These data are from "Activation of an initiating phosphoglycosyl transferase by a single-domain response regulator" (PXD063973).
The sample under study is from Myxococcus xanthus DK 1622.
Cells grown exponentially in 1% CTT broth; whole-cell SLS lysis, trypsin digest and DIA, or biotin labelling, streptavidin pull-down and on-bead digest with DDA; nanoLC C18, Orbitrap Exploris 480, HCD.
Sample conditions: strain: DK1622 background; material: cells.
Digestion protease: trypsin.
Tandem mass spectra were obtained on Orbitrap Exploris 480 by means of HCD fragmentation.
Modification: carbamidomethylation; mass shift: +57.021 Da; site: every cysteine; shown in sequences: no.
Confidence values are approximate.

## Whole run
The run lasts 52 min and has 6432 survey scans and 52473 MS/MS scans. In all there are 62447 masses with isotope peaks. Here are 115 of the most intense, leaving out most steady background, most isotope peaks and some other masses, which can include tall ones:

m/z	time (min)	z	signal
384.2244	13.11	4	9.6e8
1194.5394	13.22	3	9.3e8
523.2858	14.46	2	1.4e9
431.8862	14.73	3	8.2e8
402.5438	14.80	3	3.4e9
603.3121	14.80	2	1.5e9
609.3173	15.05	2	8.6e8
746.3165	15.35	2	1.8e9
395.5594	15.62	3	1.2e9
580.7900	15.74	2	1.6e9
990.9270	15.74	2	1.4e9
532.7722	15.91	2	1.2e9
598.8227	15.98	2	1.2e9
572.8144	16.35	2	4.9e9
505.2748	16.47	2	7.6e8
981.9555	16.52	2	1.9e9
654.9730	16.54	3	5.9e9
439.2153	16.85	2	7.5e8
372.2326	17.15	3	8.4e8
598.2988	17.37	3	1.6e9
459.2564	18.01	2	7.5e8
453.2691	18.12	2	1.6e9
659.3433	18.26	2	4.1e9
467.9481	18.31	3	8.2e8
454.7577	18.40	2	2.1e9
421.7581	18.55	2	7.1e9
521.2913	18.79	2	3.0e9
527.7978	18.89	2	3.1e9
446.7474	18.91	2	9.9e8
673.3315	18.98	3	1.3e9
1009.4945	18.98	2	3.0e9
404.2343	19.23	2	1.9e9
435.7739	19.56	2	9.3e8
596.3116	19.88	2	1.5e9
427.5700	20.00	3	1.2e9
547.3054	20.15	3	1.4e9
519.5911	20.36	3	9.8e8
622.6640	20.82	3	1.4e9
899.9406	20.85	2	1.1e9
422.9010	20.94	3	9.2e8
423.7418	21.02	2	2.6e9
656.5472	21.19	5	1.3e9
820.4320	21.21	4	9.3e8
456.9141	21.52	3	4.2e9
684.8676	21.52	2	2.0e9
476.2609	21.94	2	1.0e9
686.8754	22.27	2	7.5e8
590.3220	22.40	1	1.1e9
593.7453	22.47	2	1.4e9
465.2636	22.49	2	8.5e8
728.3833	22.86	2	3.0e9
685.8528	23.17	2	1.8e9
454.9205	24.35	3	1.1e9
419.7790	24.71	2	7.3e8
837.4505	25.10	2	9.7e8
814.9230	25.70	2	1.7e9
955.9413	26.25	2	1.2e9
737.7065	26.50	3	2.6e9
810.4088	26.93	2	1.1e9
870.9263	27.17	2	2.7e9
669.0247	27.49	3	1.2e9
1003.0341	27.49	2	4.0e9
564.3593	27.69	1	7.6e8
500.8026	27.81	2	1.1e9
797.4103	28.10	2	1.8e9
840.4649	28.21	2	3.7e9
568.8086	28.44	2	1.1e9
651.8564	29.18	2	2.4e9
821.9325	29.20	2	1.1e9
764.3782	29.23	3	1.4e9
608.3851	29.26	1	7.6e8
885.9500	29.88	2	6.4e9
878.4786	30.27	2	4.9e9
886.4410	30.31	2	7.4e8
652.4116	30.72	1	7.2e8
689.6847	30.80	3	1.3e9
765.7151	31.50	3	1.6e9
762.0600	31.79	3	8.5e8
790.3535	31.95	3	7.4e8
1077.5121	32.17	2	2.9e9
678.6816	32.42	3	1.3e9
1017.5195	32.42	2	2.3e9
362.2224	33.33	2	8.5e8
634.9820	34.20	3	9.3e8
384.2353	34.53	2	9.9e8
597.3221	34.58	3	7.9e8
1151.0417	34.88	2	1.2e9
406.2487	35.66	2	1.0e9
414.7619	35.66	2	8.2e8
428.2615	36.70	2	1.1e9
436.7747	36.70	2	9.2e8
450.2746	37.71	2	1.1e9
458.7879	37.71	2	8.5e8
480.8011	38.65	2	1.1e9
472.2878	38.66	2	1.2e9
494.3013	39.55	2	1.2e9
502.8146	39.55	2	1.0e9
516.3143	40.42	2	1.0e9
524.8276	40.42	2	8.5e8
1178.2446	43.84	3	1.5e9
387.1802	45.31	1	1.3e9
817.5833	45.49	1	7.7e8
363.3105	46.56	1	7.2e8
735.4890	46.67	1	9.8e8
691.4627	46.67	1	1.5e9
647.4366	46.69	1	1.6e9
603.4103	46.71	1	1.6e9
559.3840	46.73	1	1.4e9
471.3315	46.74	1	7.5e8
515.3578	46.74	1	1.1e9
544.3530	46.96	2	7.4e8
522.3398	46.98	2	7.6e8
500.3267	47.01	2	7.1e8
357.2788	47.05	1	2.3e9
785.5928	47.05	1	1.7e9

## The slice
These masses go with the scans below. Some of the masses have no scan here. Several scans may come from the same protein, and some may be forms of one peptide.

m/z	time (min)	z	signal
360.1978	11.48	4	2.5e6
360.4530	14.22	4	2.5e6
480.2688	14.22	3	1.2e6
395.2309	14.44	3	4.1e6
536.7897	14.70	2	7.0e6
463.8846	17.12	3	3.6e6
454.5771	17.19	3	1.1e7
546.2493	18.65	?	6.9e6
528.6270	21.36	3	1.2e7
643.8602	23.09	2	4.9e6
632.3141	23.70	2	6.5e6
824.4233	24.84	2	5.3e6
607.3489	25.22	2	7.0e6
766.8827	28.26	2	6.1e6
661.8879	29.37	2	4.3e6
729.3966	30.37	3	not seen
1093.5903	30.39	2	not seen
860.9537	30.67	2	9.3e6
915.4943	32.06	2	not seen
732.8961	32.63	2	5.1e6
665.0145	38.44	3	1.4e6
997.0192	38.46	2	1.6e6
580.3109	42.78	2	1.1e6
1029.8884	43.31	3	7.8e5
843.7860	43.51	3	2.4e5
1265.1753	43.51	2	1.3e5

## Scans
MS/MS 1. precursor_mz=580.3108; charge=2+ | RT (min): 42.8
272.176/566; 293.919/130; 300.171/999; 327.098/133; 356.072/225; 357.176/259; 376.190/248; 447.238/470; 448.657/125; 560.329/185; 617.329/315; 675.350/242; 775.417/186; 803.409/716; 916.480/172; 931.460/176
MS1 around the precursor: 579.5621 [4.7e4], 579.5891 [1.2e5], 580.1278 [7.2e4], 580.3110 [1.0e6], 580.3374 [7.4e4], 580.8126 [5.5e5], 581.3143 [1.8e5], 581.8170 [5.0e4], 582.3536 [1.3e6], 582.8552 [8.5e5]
Fragment assignments: 300.171: b2 +LW | 447.238: b3 +F | 560.329: b4 +L | 675.350: b5 +D | 803.409: b6 +Q | 272.176: a2 | 775.417: a6 | 357.176: LDQ internal | 376.190: FLD internal
Ranked matches:
* LWFLDQLQP	confident
Protein: Non-ribosomal peptide synthetase/polyketide synthase (MXAN_3779, Q1D5W2)

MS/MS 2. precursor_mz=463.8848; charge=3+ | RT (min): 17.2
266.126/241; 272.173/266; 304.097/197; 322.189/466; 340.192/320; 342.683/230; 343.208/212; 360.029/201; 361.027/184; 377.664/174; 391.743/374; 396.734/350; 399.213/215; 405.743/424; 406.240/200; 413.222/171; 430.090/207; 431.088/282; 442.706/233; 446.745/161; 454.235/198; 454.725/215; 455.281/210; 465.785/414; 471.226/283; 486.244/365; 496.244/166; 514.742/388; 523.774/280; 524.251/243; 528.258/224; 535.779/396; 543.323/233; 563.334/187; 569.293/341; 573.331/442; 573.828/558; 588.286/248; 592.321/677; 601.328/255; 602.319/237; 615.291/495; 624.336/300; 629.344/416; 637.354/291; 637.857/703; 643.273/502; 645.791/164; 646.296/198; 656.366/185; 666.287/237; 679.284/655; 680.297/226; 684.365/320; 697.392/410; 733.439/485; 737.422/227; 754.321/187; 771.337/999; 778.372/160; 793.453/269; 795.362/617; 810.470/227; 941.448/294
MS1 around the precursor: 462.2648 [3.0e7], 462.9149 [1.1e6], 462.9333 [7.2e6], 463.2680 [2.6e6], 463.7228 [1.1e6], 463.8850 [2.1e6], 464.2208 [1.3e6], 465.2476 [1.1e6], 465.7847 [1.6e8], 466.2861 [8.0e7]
Fragment assignments: 399.213: y3 +SHR | 528.258: y4 +E | 643.273: y5 +D | 771.337: y6 +Q | 442.706: y7^2 +I | 941.448: y8 +G | 471.226: y8^2 | 514.742: y9^2 +S | 588.286: y10^2 +F | 645.791: y11^2 +D | 754.321: y6-NH3 | 377.664: y6-NH3^2 | 646.296: y11^2 13C
Ranked matches:
* VDFSGIQDESHR	confident
Protein: Non-ribosomal peptide synthetase/polyketide synthase (MXAN_3779, Q1D5W2)

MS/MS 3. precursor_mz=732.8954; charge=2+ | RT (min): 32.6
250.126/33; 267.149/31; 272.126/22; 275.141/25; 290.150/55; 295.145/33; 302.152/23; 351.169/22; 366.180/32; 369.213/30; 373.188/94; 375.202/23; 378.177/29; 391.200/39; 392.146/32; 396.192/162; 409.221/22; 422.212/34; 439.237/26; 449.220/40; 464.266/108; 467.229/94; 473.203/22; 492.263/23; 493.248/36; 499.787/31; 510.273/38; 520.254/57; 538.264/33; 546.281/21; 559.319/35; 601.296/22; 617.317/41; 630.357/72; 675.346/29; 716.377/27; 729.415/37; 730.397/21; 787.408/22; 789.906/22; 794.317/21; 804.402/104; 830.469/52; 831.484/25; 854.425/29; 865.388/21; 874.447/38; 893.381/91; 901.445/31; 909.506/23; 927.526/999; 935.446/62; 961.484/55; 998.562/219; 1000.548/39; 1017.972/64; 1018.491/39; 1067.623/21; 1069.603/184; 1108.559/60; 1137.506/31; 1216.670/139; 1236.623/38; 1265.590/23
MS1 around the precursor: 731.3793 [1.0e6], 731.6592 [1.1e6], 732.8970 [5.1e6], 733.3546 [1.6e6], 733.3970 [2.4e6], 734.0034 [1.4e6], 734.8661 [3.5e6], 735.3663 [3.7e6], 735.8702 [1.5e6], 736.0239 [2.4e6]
Fragment assignments: 375.202: y3 +AER | 559.319: y5 +AL | 630.357: y6 +A | 830.469: y8 +TV | 927.526: y9 +P | 464.266: y9^2 | 998.562: y10 +A | 499.787: y10^2 | 1069.603: y11 +A | 1216.670: y12 +F | 396.192: b3 +TFF | 467.229: b4 +A | 538.264: b5 +A | 378.177: b3-H2O | 449.220: b4-H2O | 520.254: b5-H2O | 439.237: a4 | 510.273: a5 | 267.149: FF-CO internal | 290.150: FAA internal | 295.145: FF internal | 366.180: FFA internal | 369.213: APTV internal
Ranked matches:
* TFFAAPTVAALAER	confident
Protein: Non-ribosomal peptide synthetase/polyketide synthase (MXAN_3779, Q1D5W2)

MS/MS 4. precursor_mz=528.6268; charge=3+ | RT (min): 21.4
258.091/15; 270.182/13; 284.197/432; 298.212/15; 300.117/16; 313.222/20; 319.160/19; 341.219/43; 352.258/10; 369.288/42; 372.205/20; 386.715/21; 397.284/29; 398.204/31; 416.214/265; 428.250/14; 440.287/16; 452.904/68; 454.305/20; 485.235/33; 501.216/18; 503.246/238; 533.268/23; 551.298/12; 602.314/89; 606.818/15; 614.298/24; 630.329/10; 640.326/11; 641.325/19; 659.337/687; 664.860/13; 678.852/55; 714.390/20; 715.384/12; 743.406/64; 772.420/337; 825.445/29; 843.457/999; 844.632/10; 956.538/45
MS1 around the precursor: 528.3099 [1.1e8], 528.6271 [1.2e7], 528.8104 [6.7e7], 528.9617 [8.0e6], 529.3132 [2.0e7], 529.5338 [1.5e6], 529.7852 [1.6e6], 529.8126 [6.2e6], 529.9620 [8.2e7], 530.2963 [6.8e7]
Fragment assignments: 551.298: y9^2 | 664.860: y11^2 +VQ | 714.390: y12^2 +V | 606.818: y10-NH3^2
Ranked matches:
* GVVVQHQSLVNFTR	tentative
Protein: Non-ribosomal peptide synthetase/polyketide synthase (MXAN_3779, Q1D5W2), if the peptide is right
Probable co-eluting peptide: VIALGVSPDGK, 2+, precursor 528.31. Ions: 284.197: b3 | 319.160: y3 | 416.214: y4 | 454.305: b5 | 503.246: y5 | 602.314: y6 | 659.337: y7 | 772.420: y8 | 843.457: y9 | 956.538: y10

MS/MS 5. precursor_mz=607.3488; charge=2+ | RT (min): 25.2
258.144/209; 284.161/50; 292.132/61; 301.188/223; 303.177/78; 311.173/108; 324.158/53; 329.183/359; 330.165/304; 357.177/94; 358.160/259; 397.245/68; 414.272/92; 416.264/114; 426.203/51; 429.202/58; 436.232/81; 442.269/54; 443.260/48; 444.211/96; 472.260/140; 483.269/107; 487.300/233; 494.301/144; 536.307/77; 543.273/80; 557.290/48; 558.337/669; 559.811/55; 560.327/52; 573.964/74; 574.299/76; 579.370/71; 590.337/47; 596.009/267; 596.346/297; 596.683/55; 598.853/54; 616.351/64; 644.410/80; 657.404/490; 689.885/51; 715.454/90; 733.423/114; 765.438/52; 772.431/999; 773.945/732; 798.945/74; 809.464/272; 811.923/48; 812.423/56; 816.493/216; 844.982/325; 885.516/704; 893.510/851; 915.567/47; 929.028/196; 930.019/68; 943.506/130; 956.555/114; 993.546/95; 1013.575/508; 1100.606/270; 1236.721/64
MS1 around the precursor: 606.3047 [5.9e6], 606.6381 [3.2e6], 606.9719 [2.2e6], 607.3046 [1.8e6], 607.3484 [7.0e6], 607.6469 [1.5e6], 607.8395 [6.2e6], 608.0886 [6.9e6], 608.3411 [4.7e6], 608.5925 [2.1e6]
Fragment assignments: 303.177: y2 +QR | 416.264: y3 +L | 487.300: y4 +A | 558.337: y5 +A | 657.404: y6 +V | 772.431: y7 +D | 885.516: y8 +L | 443.260: y8^2 | 956.555: y9 +A | 1013.575: y10 +G | 1100.606: y11 +S | 258.144: b3 +LSG | 329.183: b4 +A | 442.269: b5 +L | 557.290: b6 +D | 311.173: b4-H2O | 893.510: b10-H2O | 301.188: a4 | 414.272: a5 | 357.177: GALD internal
Ranked matches:
* LSGALDVAALQR	confident
Protein: Non-ribosomal peptide synthetase/polyketide synthase (MXAN_3779, Q1D5W2)
Probable co-eluting peptide: TLDLEAPAAPGRPSHVTASIGLVR, 4+, precursor 607.84. Ions: 330.165: b3 | 644.410: y6 | 816.493: y8 | 915.567: y9

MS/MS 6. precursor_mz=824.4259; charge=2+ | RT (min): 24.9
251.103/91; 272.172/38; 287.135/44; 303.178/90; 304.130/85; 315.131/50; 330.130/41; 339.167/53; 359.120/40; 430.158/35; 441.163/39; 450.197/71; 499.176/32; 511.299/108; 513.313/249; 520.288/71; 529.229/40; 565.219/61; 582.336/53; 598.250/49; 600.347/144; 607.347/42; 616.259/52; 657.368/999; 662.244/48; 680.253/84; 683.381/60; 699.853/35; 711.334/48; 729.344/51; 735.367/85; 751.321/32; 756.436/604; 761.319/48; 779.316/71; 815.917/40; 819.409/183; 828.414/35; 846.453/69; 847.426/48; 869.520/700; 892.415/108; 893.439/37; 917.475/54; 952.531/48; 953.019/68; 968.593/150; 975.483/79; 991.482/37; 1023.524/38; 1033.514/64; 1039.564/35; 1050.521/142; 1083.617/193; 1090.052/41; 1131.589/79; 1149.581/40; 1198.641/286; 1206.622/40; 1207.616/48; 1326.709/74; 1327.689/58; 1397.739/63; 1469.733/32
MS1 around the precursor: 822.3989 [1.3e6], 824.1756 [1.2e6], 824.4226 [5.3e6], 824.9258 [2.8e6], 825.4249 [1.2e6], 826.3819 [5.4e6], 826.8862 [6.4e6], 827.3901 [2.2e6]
Fragment assignments: 303.178: y3 +AGR | 513.313: y5 +PI | 600.347: y6 +S | 657.368: y7 +G | 756.436: y8 +V | 869.520: y9 +L | 968.593: y10 +V | 1083.617: y11 +D | 1198.641: y12 +D | 1326.709: y13 +Q | 1397.739: y14 +A | 251.103: b2 +YS | 450.197: b4 +AQ | 565.219: b5 +D | 680.253: b6 +D | 779.316: b7 +V | 892.415: b8 +L | 991.482: b9 +V | 582.336: y6-H2O | 304.130: b3-H2O | 662.244: b6-H2O | 761.319: b7-H2O | 751.321: a7 | 815.917: precursor-NH3^2 | 287.135: SAQ internal | 315.131: AQD internal | 330.130: DDV internal | 359.120: QDD internal | 430.158: AQDD internal
Ranked matches:
* YSAQDDVLVGSPIAGR	fairly confident
Protein: Non-ribosomal peptide synthetase/polyketide synthase (MXAN_3779, Q1D5W2)

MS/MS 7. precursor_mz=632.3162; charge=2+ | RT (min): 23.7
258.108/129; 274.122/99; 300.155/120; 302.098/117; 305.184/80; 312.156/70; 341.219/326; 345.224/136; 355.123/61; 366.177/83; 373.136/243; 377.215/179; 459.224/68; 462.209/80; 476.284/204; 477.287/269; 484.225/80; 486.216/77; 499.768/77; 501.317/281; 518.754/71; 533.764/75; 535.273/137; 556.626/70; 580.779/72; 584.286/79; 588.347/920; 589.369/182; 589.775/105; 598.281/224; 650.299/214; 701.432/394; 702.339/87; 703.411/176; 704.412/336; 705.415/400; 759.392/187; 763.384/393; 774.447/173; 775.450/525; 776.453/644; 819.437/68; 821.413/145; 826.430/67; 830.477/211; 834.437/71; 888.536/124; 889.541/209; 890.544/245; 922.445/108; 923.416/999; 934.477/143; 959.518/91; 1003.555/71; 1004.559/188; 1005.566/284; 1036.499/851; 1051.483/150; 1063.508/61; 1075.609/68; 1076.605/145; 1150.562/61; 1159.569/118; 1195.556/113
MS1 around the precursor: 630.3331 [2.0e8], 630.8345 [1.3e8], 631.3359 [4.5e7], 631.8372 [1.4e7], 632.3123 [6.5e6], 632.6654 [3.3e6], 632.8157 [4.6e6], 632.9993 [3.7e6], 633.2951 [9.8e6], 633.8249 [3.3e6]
Fragment assignments: 305.184: y3 +ASK | 535.273: y5 +TE | 650.299: y6 +D | 763.384: y7 +L | 923.416: y8 +C | 462.209: y8^2 | 1036.499: y9 +L | 518.754: y9^2 | 341.219: b3 +NLL | 484.225: b4-NH3
Ranked matches:
* NLLCLDTEASK	confident
Protein: Non-ribosomal peptide synthetase/polyketide synthase (MXAN_3779, Q1D5W2)
Probable co-eluting peptide: DLHDKLTNEEISGVLGR, 3+, precursor 632.67. Ions: 345.224: y3 | 366.177: b3 | 501.317: y5 | 588.347: y6 | 701.432: y7 | 830.477: y8 | 959.518: y9 | 1195.556: b10

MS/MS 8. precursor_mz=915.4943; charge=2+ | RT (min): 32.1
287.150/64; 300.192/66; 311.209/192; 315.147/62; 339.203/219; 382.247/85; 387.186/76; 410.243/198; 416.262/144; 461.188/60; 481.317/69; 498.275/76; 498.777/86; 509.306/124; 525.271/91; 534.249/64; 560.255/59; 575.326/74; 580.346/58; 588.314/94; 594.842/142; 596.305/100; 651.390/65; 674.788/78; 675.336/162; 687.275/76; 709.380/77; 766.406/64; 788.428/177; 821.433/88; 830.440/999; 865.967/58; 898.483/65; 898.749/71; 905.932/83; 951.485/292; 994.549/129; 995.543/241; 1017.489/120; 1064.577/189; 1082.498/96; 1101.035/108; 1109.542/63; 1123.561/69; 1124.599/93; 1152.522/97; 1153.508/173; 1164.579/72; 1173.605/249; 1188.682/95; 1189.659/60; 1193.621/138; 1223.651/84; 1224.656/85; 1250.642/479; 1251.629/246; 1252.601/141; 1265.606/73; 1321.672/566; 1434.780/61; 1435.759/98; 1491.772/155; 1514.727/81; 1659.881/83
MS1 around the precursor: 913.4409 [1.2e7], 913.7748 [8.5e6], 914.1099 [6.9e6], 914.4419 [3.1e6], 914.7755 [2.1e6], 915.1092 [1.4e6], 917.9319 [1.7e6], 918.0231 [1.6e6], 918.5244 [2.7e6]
Fragment assignments: 416.262: y4 | 588.314: y6 +GD | 675.336: y7 +S | 788.428: y8 +L | 951.485: y9 +Y | 1064.577: y10 +L | 1193.621: y11 +E | 1250.642: y12 +G | 1321.672: y13 +A | 1434.780: y14 +I | 1491.772: y15 +G | 1659.881: y17 +PA | 830.440: y17^2 | 865.967: y18^2 +A | 339.203: b4 | 509.306: b6 +GI | 580.346: b7 +A | 766.406: b9 +GE | 709.380: y14-NH3^2 | 821.433: y17-H2O^2 | 1224.656: b13-H2O | 311.209: a4 | 481.317: a6 | 410.243: PAGIA internal
Ranked matches:
* VAPAGIAGELYLSGDGLAR	confident
Protein: Non-ribosomal peptide synthetase/polyketide synthase (MXAN_3779, Q1D5W2)

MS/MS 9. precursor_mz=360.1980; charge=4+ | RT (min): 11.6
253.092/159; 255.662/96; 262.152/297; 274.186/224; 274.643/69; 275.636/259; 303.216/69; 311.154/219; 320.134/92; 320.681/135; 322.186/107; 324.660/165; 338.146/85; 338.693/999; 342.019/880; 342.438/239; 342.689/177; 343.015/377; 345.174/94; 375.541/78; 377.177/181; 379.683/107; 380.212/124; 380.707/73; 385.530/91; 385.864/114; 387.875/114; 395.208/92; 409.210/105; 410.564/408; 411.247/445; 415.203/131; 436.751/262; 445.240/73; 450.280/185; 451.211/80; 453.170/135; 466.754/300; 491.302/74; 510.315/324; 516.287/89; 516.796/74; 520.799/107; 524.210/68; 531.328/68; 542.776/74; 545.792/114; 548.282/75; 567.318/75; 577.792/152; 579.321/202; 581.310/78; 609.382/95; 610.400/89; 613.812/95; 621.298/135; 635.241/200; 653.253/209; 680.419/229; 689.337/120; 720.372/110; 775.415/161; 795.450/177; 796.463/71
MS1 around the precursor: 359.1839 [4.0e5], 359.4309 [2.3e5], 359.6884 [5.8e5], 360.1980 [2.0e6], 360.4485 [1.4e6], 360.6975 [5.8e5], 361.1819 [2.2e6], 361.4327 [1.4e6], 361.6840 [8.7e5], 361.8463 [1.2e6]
Fragment assignments: 274.186: y2 +VR | 411.247: y3 +H | 510.315: y4 +V | 255.662: y4^2 | 609.382: y5 +V | 680.419: y6 +A | 795.450: y7 +D | 466.754: y8^2 +H | 516.287: y9^2 +V | 410.564: y11^3 +PT | 342.438: y12^4 +H | 379.683: b7^2 | 415.203: b8^2 +A | 621.298: PTVHDA internal | 342.689: y12^4 13C
Ranked matches:
* AHPTVHDAVVHVR	confident
Protein: Non-ribosomal peptide synthetase/polyketide synthase (MXAN_3779, Q1D5W2)

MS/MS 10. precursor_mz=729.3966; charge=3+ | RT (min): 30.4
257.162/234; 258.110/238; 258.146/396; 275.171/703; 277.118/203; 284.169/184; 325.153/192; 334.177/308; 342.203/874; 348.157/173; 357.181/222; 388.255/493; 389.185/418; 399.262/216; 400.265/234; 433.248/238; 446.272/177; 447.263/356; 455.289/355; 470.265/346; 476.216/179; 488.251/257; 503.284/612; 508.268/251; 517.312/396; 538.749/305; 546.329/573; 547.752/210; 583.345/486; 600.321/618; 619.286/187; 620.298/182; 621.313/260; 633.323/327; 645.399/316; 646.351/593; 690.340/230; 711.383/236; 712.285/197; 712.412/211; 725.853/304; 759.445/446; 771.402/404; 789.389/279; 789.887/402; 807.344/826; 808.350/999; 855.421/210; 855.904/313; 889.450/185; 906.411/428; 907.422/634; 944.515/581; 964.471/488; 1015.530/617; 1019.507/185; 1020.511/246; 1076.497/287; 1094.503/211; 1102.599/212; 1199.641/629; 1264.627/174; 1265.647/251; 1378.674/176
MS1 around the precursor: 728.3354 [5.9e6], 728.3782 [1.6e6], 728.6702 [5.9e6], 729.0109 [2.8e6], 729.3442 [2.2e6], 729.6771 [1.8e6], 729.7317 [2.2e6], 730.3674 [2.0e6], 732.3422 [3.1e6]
Fragment assignments: 446.272: y4 | 517.312: y5 +A | 646.351: y6 +E | 759.445: y7 +L | 944.515: y9 +GQ | 1102.599: y11 +SA | 1199.641: y12 +P | 600.321: y12^2 | 771.402: y16^2 | 447.263: b4 | 546.329: b5 +V | 645.399: b6 +V | 334.177: VAY internal | 433.248: VAYV internal
Ranked matches:
* LVAYVVPSSAPSAGQLEASALR	fairly confident
Protein: Non-ribosomal peptide synthetase/polyketide synthase (MXAN_3779, Q1D5W2)
Probable co-eluting peptide: AFEQMGAAGGPFLVGMGDYHK, 3+, precursor 728.34. Ions: 348.157: b3 | 476.216: b4 | 619.286: y5 | 807.344: y7 | 906.411: y8 | 1019.507: y9

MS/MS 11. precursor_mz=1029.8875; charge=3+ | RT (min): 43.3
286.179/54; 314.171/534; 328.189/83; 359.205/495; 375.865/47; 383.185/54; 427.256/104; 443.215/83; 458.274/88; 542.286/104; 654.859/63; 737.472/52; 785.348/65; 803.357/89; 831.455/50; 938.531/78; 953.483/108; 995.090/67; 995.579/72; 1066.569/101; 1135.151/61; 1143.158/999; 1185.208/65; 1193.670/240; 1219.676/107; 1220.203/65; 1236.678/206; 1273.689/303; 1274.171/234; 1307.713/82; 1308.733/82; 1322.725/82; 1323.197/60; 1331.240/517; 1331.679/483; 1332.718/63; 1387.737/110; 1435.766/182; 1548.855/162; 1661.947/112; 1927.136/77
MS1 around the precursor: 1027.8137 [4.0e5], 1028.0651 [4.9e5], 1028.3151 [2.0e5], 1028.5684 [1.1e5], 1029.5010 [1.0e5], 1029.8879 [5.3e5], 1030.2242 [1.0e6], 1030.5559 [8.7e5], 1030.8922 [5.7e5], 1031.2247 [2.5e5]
Fragment assignments: 359.205: y3 +PSR | 458.274: y4 +V | 953.483: y8 | 1066.569: y9 +L | 1236.678: y11 +GL | 1307.713: y12 +A | 1435.766: y13 +Q | 1548.855: y14 +L | 1661.947: y15 +L | 938.531: y17^2 +TL | 995.090: y18^2 +L | 1143.158: y21^2 +PAQ | 1193.670: y22^2 +T | 1273.689: y23^2 +C | 1387.737: y25^2 +LD | 314.171: b3 +VDV | 427.256: b4 +L | 542.286: b5 +D | 803.357: b7 +CT | 785.348: b7-H2O | 286.179: a3 | 328.189: DVL internal | 443.215: DVLD internal
Ranked matches:
* VDVLDCTPAQLTLLLQAGLLEQTHVPSR	confident
Protein: Non-ribosomal peptide synthetase/polyketide synthase (MXAN_3779, Q1D5W2)

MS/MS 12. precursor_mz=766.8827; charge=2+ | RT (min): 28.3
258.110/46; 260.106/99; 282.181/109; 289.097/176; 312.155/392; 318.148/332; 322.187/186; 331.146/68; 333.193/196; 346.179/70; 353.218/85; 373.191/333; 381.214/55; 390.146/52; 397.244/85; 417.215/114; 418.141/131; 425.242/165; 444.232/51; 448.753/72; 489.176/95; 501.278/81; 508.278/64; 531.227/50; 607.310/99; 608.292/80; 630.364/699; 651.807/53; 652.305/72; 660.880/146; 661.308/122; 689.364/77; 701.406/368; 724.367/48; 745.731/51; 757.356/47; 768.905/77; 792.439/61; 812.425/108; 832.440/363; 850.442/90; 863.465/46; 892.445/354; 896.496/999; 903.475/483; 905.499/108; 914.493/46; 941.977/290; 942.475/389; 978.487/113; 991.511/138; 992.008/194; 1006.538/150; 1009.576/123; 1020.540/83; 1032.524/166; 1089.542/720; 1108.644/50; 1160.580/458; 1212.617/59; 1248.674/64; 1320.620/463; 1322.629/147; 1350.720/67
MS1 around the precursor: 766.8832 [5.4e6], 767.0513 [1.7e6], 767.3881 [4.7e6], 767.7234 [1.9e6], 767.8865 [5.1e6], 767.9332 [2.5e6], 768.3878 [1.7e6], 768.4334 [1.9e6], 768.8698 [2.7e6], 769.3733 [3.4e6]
Fragment assignments: 333.193: y2 +WK | 630.364: y5 +PSL | 701.406: y6 +A | 832.440: y7 +M | 903.475: y8 +A | 1032.524: y9 +E | 1089.542: y10 +G | 1160.580: y11 +A | 1320.620: y12 +C | 373.191: b3 +IVC | 444.232: b4 +A | 651.807: y12-H2O^2 | 652.305: y12-NH3^2 | 258.110: AGE internal | 289.097: CAG internal | 331.146: VCA internal | 418.141: CAGE internal
Ranked matches:
* IVCAGEAMAPSLWK	confident
Protein: Non-ribosomal peptide synthetase/polyketide synthase (MXAN_3779, Q1D5W2)
Probable co-eluting peptide: AVM[Oxidation]VVCSSVETFRPLPESFK, 3+, precursor 767.06. Ions: 318.148: b3 | 381.214: y3 | 417.215: b4 | 607.310: y5

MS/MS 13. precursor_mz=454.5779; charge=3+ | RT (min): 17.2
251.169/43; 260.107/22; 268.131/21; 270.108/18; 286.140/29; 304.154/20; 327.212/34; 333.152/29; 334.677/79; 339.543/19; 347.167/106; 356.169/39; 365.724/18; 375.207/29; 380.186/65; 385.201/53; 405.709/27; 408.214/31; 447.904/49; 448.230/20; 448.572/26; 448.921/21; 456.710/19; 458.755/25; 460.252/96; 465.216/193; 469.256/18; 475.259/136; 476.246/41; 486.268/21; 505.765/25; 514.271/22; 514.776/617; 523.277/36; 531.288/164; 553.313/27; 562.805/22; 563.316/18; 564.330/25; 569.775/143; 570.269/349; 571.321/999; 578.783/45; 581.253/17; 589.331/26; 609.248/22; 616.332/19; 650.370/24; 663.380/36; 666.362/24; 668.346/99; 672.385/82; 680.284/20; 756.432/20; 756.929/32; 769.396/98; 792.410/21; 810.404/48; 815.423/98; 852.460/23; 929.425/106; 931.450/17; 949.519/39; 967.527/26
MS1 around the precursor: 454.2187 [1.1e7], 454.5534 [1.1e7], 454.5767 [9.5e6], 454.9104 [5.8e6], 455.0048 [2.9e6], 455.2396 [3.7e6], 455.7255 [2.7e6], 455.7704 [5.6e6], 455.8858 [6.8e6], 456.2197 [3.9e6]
Fragment assignments: 476.246: y4 | 589.331: y5 +L | 815.423: y7 +PE | 408.214: y7^2 | 486.268: y8^2 +R | 514.776: y9^2 +G | 571.321: y10^2 +L | 505.765: y9-H2O^2 | 562.805: y10-NH3^2 | 448.572: precursor-H2O^3 | 327.212: LGR internal
Ranked matches:
* GYLGRPELTAER	confident
Protein: Non-ribosomal peptide synthetase/polyketide synthase (MXAN_3779, Q1D5W2)
Probable co-eluting peptide: GFQVCTHAIGDR, 3+, precursor 454.22. Ions: 347.167: y3 | 460.252: y4 | 531.288: y5 | 668.346: y6 | 769.396: y7 | 929.425: y8

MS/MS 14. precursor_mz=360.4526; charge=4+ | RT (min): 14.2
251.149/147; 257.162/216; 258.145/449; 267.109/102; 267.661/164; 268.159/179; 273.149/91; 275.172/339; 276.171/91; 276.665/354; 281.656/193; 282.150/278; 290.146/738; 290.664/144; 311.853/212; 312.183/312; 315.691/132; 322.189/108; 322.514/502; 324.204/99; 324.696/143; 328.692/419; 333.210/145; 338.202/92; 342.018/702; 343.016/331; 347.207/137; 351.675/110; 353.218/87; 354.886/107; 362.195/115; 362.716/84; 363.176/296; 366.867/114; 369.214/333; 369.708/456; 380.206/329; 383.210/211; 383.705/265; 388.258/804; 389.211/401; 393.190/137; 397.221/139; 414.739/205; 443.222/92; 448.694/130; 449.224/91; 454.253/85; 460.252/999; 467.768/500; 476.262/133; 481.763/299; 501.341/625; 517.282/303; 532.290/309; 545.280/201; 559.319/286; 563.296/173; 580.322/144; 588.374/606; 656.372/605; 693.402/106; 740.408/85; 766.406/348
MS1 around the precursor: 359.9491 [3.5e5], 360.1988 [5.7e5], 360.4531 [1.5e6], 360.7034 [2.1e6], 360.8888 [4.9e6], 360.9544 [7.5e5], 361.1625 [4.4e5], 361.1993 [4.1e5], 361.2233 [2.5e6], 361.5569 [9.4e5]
Fragment assignments: 290.146: y2 +DR | 389.211: y3 +V | 460.252: y4 +A | 559.319: y5 +V | 656.372: y6 +P | 328.692: y6^2 | 397.221: y7^2 +H | 366.867: y10^3 +HAP | 443.222: y4-NH3 | 532.290: b5-NH3 | 766.406: b7-NH3 | 383.210: b7-H2O^2 | 383.705: b7-NH3^2 | 481.763: b9-NH3^2 | 517.282: b10-NH3^2 | 322.189: IHA internal
Ranked matches:
* QVIHAPHPVAVDR	confident
Protein: Non-ribosomal peptide synthetase/polyketide synthase (MXAN_3779, Q1D5W2)
Probable co-eluting peptide: KHNLSLLQK, 3+, precursor 360.89. Ions: 275.172: y2 | 380.206: b3 | 388.258: y3 | 501.341: y4 | 580.322: b5 | 588.374: y5 | 693.402: b6

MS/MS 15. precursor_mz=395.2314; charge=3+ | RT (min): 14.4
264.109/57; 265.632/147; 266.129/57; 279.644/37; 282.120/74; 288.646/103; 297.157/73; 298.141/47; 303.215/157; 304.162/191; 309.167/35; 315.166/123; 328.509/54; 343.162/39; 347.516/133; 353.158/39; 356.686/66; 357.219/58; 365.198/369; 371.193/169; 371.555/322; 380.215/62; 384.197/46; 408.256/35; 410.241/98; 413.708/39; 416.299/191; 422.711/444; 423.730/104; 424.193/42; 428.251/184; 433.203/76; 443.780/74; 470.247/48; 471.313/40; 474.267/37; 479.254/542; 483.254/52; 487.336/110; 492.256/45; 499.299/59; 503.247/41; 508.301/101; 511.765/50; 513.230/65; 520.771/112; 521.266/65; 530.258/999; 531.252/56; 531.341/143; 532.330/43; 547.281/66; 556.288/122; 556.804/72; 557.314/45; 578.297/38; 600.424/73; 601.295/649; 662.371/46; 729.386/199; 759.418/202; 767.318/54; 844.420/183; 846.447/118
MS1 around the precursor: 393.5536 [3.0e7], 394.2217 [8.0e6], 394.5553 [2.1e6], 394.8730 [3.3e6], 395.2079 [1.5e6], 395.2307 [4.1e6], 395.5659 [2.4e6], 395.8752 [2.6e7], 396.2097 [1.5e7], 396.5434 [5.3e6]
Fragment assignments: 303.215: y2 +KR | 416.299: y3 +L | 487.336: y4 +A | 600.424: y5 +L | 408.256: y7^2 +SQ | 443.780: y8^2 +A | 508.301: y9^2 +E | 371.555: y10^3 +P | 298.141: b3 +APE | 499.299: y9-H2O^2
Ranked matches:
* APEASQLALKR	fairly confident
Protein: Non-ribosomal peptide synthetase/polyketide synthase (MXAN_3779, Q1D5W2)

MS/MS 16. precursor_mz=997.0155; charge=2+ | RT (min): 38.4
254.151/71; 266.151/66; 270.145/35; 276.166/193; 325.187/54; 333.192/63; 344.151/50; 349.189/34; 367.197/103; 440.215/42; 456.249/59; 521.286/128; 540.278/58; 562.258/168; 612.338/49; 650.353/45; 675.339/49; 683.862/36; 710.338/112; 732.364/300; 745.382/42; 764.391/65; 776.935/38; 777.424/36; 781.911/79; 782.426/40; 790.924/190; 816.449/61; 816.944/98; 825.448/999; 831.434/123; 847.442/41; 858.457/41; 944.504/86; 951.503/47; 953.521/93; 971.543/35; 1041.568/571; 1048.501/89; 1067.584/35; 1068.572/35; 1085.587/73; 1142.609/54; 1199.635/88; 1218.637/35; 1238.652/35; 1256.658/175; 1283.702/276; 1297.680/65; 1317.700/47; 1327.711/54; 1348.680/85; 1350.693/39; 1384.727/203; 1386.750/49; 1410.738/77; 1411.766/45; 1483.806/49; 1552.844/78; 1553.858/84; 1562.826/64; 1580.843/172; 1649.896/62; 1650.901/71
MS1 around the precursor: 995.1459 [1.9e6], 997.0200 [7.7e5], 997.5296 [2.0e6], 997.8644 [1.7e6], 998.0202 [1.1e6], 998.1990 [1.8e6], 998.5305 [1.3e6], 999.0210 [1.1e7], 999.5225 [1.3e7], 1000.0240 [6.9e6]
Fragment assignments: 333.192: y2 +WK | 944.504: y8 | 1283.702: y11 +PLE | 1384.727: y12 +T | 1552.844: y14 +PA | 776.935: y14^2 | 1649.896: y15 +P | 825.448: y15^2 | 344.151: b3 +DVE | 710.338: b7 | 683.862: y12-H2O^2 | 816.449: y15-H2O^2 | 816.944: y15-NH3^2 | 266.151: PPA internal | 270.145: PAT internal | 367.197: PPAT internal | 1553.858: y14 13C | 1650.901: y15 13C
Ranked matches:
* DVEPPATPLEAQLAEVWK	fairly confident
Protein: Non-ribosomal peptide synthetase/polyketide synthase (MXAN_3779, Q1D5W2)
Probable co-eluting peptide: LSSSVGVDLLNPDLPVGAGGTPLVGIGGGDTR, 3+, precursor 997.53. Ions: 276.166: y2 | 562.258: y6 | 675.339: y7 | 732.364: y8 | 831.434: y9 | 858.457: b9 | 971.543: b10 | 1041.568: y11 | 1085.587: b11 | 1199.635: y13 | 1256.658: y14 | 1580.843: y18

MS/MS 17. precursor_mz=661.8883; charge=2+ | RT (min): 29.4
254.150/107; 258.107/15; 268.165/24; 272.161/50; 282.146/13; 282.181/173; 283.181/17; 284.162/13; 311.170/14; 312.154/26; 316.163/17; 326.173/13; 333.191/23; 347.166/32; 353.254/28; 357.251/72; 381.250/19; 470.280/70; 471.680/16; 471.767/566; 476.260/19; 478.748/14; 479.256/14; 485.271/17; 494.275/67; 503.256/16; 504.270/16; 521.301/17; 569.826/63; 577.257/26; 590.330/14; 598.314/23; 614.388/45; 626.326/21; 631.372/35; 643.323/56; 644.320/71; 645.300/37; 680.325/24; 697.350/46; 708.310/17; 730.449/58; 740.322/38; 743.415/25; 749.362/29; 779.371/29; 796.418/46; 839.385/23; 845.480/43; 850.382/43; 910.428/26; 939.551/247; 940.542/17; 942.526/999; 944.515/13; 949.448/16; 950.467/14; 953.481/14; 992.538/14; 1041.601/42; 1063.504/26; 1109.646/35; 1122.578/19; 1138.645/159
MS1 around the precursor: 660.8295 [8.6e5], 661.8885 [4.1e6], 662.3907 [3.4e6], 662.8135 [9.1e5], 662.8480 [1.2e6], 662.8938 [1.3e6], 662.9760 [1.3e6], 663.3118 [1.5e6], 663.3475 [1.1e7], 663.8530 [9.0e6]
Fragment assignments: 631.372: y6 | 730.449: y7 +V | 845.480: y8 +D | 942.526: y9 +P | 471.767: y9^2 | 1041.601: y10 +V | 521.301: y10^2 | 1138.645: y11 +P | 569.826: y11^2 | 282.181: b3 +ALP | 381.250: b4 +V | 353.254: a4 | 312.154: VPD internal
Ranked matches:
* ALPVPDVSNLAVK	confident
Protein: Non-ribosomal peptide synthetase/polyketide synthase (MXAN_3779, Q1D5W2)

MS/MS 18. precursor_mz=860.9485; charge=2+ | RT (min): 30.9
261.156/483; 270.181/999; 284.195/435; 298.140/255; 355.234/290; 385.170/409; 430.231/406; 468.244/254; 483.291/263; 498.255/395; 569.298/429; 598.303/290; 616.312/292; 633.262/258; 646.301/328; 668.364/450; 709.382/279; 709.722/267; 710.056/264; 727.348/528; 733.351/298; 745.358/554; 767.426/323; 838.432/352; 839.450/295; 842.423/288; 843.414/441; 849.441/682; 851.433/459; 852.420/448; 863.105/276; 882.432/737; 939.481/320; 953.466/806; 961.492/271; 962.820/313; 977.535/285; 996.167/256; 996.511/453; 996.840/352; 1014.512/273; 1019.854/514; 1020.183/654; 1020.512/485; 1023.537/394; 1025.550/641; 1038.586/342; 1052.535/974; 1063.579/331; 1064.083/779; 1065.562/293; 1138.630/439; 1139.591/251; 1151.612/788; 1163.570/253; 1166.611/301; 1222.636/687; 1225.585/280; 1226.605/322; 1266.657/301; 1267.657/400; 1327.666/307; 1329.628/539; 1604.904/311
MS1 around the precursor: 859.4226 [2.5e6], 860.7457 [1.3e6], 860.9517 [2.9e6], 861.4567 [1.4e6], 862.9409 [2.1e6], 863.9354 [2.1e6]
Fragment assignments: 882.432: y8 | 953.466: y9 +A | 1052.535: y10 +V | 1151.612: y11 +V | 1222.636: y12 +A | 385.170: b4 | 498.255: b5 +L | 569.298: b6 +A | 668.364: b7 +V | 767.426: b8 +V | 851.433: precursor-H2O^2 | 270.181: AVV internal | 284.195: LAV internal | 355.234: ALAV internal | 468.244: PDALA internal
Ranked matches:
* TPDALAVVAGAESVTYR isolated at M+1	fairly confident
Protein: Non-ribosomal peptide synthetase/polyketide synthase (MXAN_3779, Q1D5W2)

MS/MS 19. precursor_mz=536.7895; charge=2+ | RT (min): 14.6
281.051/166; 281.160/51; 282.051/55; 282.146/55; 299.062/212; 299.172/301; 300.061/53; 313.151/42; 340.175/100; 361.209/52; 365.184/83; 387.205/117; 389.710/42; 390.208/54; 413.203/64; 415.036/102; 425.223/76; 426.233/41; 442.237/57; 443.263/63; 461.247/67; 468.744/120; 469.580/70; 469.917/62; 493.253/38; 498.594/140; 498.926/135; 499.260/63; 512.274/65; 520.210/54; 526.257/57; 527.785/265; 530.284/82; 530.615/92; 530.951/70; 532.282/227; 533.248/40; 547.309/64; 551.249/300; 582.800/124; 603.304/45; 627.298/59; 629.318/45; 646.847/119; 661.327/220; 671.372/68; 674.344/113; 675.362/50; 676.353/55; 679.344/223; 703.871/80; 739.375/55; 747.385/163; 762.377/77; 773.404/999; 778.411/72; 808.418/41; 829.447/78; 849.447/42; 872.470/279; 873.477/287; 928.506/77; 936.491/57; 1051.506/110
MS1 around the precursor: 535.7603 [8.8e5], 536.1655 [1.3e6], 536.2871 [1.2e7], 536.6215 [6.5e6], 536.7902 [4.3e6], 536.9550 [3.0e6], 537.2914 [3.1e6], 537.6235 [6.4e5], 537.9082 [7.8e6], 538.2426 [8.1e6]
Fragment assignments: 390.208: y4 | 461.247: y5 +A | 532.282: y6 +A | 661.327: y7 +E | 873.477: y9 +VL | 299.172: b3 +QAV | 281.160: b3-H2O | 282.146: b3-NH3 | 527.785: precursor-H2O^2
Ranked matches:
* QAVLEAASGAR	fairly confident
Protein: Non-ribosomal peptide synthetase/polyketide synthase (MXAN_3779, Q1D5W2)
Probable co-eluting peptide: LSNKIDSAVKGEMSK, 3+, precursor 536.29. Ions: 365.184: y3 | 443.263: b4 | 551.249: y5 | 671.372: b6 | 679.344: y6 | 778.411: y7 | 849.447: y8 | 928.506: b9 | 1051.506: y10

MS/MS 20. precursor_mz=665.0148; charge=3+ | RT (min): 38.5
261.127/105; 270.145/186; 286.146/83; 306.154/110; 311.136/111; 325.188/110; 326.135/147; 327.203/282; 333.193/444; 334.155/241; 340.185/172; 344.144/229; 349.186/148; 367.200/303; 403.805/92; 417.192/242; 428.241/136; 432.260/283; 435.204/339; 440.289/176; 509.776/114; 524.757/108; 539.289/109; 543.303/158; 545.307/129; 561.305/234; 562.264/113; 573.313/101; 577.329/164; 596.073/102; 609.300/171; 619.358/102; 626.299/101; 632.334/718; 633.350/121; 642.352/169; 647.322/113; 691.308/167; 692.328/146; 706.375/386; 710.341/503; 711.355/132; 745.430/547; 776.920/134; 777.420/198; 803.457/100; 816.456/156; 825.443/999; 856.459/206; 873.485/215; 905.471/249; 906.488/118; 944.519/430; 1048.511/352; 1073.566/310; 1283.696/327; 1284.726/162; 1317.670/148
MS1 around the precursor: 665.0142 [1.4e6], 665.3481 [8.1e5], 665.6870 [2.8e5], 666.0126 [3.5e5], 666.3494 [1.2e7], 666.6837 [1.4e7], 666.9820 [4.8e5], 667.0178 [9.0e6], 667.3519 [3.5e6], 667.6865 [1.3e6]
Same neutral mass as scan 16, in a different charge state and at about the same time. Shared peaks include that scan's b3, b7, y2, y8, y11, y14^2 and y15^2.
Fragment assignments: 333.193: y2 +WK | 432.260: y3 +V | 561.305: y4 +E | 632.334: y5 +A | 745.430: y6 +L | 873.485: y7 +Q | 944.519: y8 +A | 1073.566: y9 +E | 1283.696: y11 +PL | 642.352: y11^2 | 776.920: y14^2 +PAT | 825.443: y15^2 +P | 344.144: b3 +DVE | 710.341: b7 | 543.303: y4-H2O | 856.459: y7-NH3 | 428.241: y7-H2O^2 | 633.350: y11-H2O^2 | 816.456: y15-H2O^2 | 326.135: b3-H2O | 692.328: b7-H2O | 270.145: PAT internal | 340.185: PLE internal | 367.200: PPAT internal | 777.420: y14^2 13C
Ranked matches:
* DVEPPATPLEAQLAEVWK	confident
Protein: Non-ribosomal peptide synthetase/polyketide synthase (MXAN_3779, Q1D5W2)

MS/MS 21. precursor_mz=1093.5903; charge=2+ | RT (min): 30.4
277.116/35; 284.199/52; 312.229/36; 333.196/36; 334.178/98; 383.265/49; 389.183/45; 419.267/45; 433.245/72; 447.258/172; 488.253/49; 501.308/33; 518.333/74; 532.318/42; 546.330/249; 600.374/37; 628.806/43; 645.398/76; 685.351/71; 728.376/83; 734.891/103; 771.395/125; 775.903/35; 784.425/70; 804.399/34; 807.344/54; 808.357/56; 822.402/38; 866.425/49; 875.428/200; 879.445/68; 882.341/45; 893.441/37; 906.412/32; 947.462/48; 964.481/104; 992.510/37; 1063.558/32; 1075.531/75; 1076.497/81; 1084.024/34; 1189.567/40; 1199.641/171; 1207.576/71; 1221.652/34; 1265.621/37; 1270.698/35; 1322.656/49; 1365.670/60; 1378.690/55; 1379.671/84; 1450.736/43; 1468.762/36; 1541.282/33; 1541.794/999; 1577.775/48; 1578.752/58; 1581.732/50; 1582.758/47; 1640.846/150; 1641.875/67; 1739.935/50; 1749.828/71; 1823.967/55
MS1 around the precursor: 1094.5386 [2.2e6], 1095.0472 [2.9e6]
The same neutral mass as scan 10, at another charge and at about the same time. Recurring here: that scan's b4, b5, b6, y12 and y16^2.
Fragment assignments: 1199.641: y12 | 1270.698: y13 +A | 1541.794: y16 +PSS | 771.395: y16^2 | 1640.846: y17 +V | 1739.935: y18 +V | 284.199: b3 +LVA | 447.258: b4 +Y | 546.330: b5 +V | 645.398: b6 +V | 419.267: a4 | 518.333: a5 | 334.178: VAY internal | 433.245: VAYV internal
Ranked matches:
* LVAYVVPSSAPSAGQLEASALR	fairly confident
Protein: Non-ribosomal peptide synthetase/polyketide synthase (MXAN_3779, Q1D5W2)

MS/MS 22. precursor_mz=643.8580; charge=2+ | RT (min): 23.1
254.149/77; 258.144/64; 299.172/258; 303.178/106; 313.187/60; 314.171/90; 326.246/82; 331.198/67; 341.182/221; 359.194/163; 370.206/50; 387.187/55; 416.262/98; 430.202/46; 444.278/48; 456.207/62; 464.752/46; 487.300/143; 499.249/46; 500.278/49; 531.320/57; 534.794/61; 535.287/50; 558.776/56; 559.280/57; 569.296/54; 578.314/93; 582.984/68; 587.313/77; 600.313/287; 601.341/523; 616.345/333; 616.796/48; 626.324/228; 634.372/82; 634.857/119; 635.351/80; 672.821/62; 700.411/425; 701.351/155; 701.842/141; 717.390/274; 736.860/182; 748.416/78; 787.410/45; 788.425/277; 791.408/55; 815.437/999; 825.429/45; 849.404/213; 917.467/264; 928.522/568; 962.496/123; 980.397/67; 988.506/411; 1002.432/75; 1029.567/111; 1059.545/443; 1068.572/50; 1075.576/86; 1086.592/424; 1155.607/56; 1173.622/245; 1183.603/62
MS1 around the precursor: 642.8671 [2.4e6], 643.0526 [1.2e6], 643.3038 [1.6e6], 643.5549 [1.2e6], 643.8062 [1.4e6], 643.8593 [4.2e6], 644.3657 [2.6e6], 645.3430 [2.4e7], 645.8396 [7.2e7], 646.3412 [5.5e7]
Fragment assignments: 303.178: y2 +QR | 416.262: y3 +L | 487.300: y4 +A | 601.341: y5 +N | 700.411: y6 +V | 815.437: y7 +D | 928.522: y8 +L | 1029.567: y9 +T | 1086.592: y10 +G | 1173.622: y11 +S | 258.144: b3 +LSG | 359.194: b4 +T | 1068.572: y10-H2O | 534.794: y10-H2O^2 | 535.287: y10-NH3^2 | 1155.607: y11-H2O | 578.314: y11-H2O^2 | 341.182: b4-H2O | 569.296: b6-H2O | 331.198: a4 | 634.857: precursor-H2O^2 | 299.172: NAL internal | 313.187: ALQ internal | 387.187: GTLD internal
Ranked matches:
* LSGTLDVNALQR	confident
Protein: Non-ribosomal peptide synthetase/polyketide synthase (MXAN_3779, Q1D5W2)

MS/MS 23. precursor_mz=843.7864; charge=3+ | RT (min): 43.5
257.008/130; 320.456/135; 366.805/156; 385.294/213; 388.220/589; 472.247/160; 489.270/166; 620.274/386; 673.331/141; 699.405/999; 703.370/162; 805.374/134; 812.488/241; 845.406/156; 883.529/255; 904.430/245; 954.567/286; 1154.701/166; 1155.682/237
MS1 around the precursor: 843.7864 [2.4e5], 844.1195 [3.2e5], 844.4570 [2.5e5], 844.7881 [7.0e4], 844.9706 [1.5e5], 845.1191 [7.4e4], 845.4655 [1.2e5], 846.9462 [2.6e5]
Fragment assignments: 388.220: y4 | 489.270: y5 +T | 699.405: y7 +PL | 812.488: y8 +L | 883.529: y9 +A | 954.567: y10 +A | 904.430: b8 | 472.247: y5-NH3 | 620.274: PEYMV internal
Ranked matches:
* GNLPEYMVPGAFVSLAALPLTPSGK	fairly confident
Protein: Non-ribosomal peptide synthetase/polyketide synthase (MXAN_3779, Q1D5W2)

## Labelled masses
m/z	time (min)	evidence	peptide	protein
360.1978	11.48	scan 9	AHPTVHDAVVHVR	Non-ribosomal peptide synthetase/polyketide synthase (Q1D5W2)
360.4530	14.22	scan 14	QVIHAPHPVAVDR	Non-ribosomal peptide synthetase/polyketide synthase (Q1D5W2)
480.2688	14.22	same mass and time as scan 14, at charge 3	QVIHAPHPVAVDR	Non-ribosomal peptide synthetase/polyketide synthase (Q1D5W2)
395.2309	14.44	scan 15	APEASQLALKR	Non-ribosomal peptide synthetase/polyketide synthase (Q1D5W2)
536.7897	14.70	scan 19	QAVLEAASGAR	Non-ribosomal peptide synthetase/polyketide synthase (Q1D5W2)
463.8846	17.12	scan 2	VDFSGIQDESHR	Non-ribosomal peptide synthetase/polyketide synthase (Q1D5W2)
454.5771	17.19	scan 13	GYLGRPELTAER	Non-ribosomal peptide synthetase/polyketide synthase (Q1D5W2)
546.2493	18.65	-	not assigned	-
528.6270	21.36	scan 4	GVVVQHQSLVNFTR (uncertain)	Non-ribosomal peptide synthetase/polyketide synthase (Q1D5W2), if the peptide is right
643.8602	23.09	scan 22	LSGTLDVNALQR	Non-ribosomal peptide synthetase/polyketide synthase (Q1D5W2)
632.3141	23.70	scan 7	NLLCLDTEASK	Non-ribosomal peptide synthetase/polyketide synthase (Q1D5W2)
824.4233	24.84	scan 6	YSAQDDVLVGSPIAGR	Non-ribosomal peptide synthetase/polyketide synthase (Q1D5W2)
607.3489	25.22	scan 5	LSGALDVAALQR	Non-ribosomal peptide synthetase/polyketide synthase (Q1D5W2)
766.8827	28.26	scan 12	IVCAGEAMAPSLWK	Non-ribosomal peptide synthetase/polyketide synthase (Q1D5W2)
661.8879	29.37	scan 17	ALPVPDVSNLAVK	Non-ribosomal peptide synthetase/polyketide synthase (Q1D5W2)
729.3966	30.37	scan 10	LVAYVVPSSAPSAGQLEASALR	Non-ribosomal peptide synthetase/polyketide synthase (Q1D5W2)
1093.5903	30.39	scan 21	LVAYVVPSSAPSAGQLEASALR	Non-ribosomal peptide synthetase/polyketide synthase (Q1D5W2)
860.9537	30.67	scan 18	TPDALAVVAGAESVTYR isolated at M+1	Non-ribosomal peptide synthetase/polyketide synthase (Q1D5W2)
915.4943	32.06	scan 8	VAPAGIAGELYLSGDGLAR	Non-ribosomal peptide synthetase/polyketide synthase (Q1D5W2)
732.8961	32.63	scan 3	TFFAAPTVAALAER	Non-ribosomal peptide synthetase/polyketide synthase (Q1D5W2)
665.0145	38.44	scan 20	DVEPPATPLEAQLAEVWK	Non-ribosomal peptide synthetase/polyketide synthase (Q1D5W2)
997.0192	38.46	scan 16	DVEPPATPLEAQLAEVWK	Non-ribosomal peptide synthetase/polyketide synthase (Q1D5W2)
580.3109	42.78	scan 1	LWFLDQLQP	Non-ribosomal peptide synthetase/polyketide synthase (Q1D5W2)
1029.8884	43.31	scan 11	VDVLDCTPAQLTLLLQAGLLEQTHVPSR	Non-ribosomal peptide synthetase/polyketide synthase (Q1D5W2)
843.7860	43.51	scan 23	GNLPEYMVPGAFVSLAALPLTPSGK	Non-ribosomal peptide synthetase/polyketide synthase (Q1D5W2)
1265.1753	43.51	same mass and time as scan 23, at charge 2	GNLPEYMVPGAFVSLAALPLTPSGK	Non-ribosomal peptide synthetase/polyketide synthase (Q1D5W2)

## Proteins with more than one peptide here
- Scans 1, 2, 3, 5, 6, 7, 8, 9, 10, 11, 12, 13, 14, 15, 16, 17, 18, 19, 20, 21, 22 and 23: 20 peptides of Non-ribosomal peptide synthetase/polyketide synthase (MXAN_3779, Q1D5W2). These scans cover residues 10340-10350, 10459-10500, 10556-10574, 10718-10730, 10732-10749, 10792-10805, 10836-10844, 10857-10868, 10893-10917, 11089-11104, 11270-11280, 11300-11316, 11648-11659, 11714-11726, 11735-11756, 11761-11785, 11793-11803 and 11929-11940 of its 14274 residues. Scan 4 may belong here too.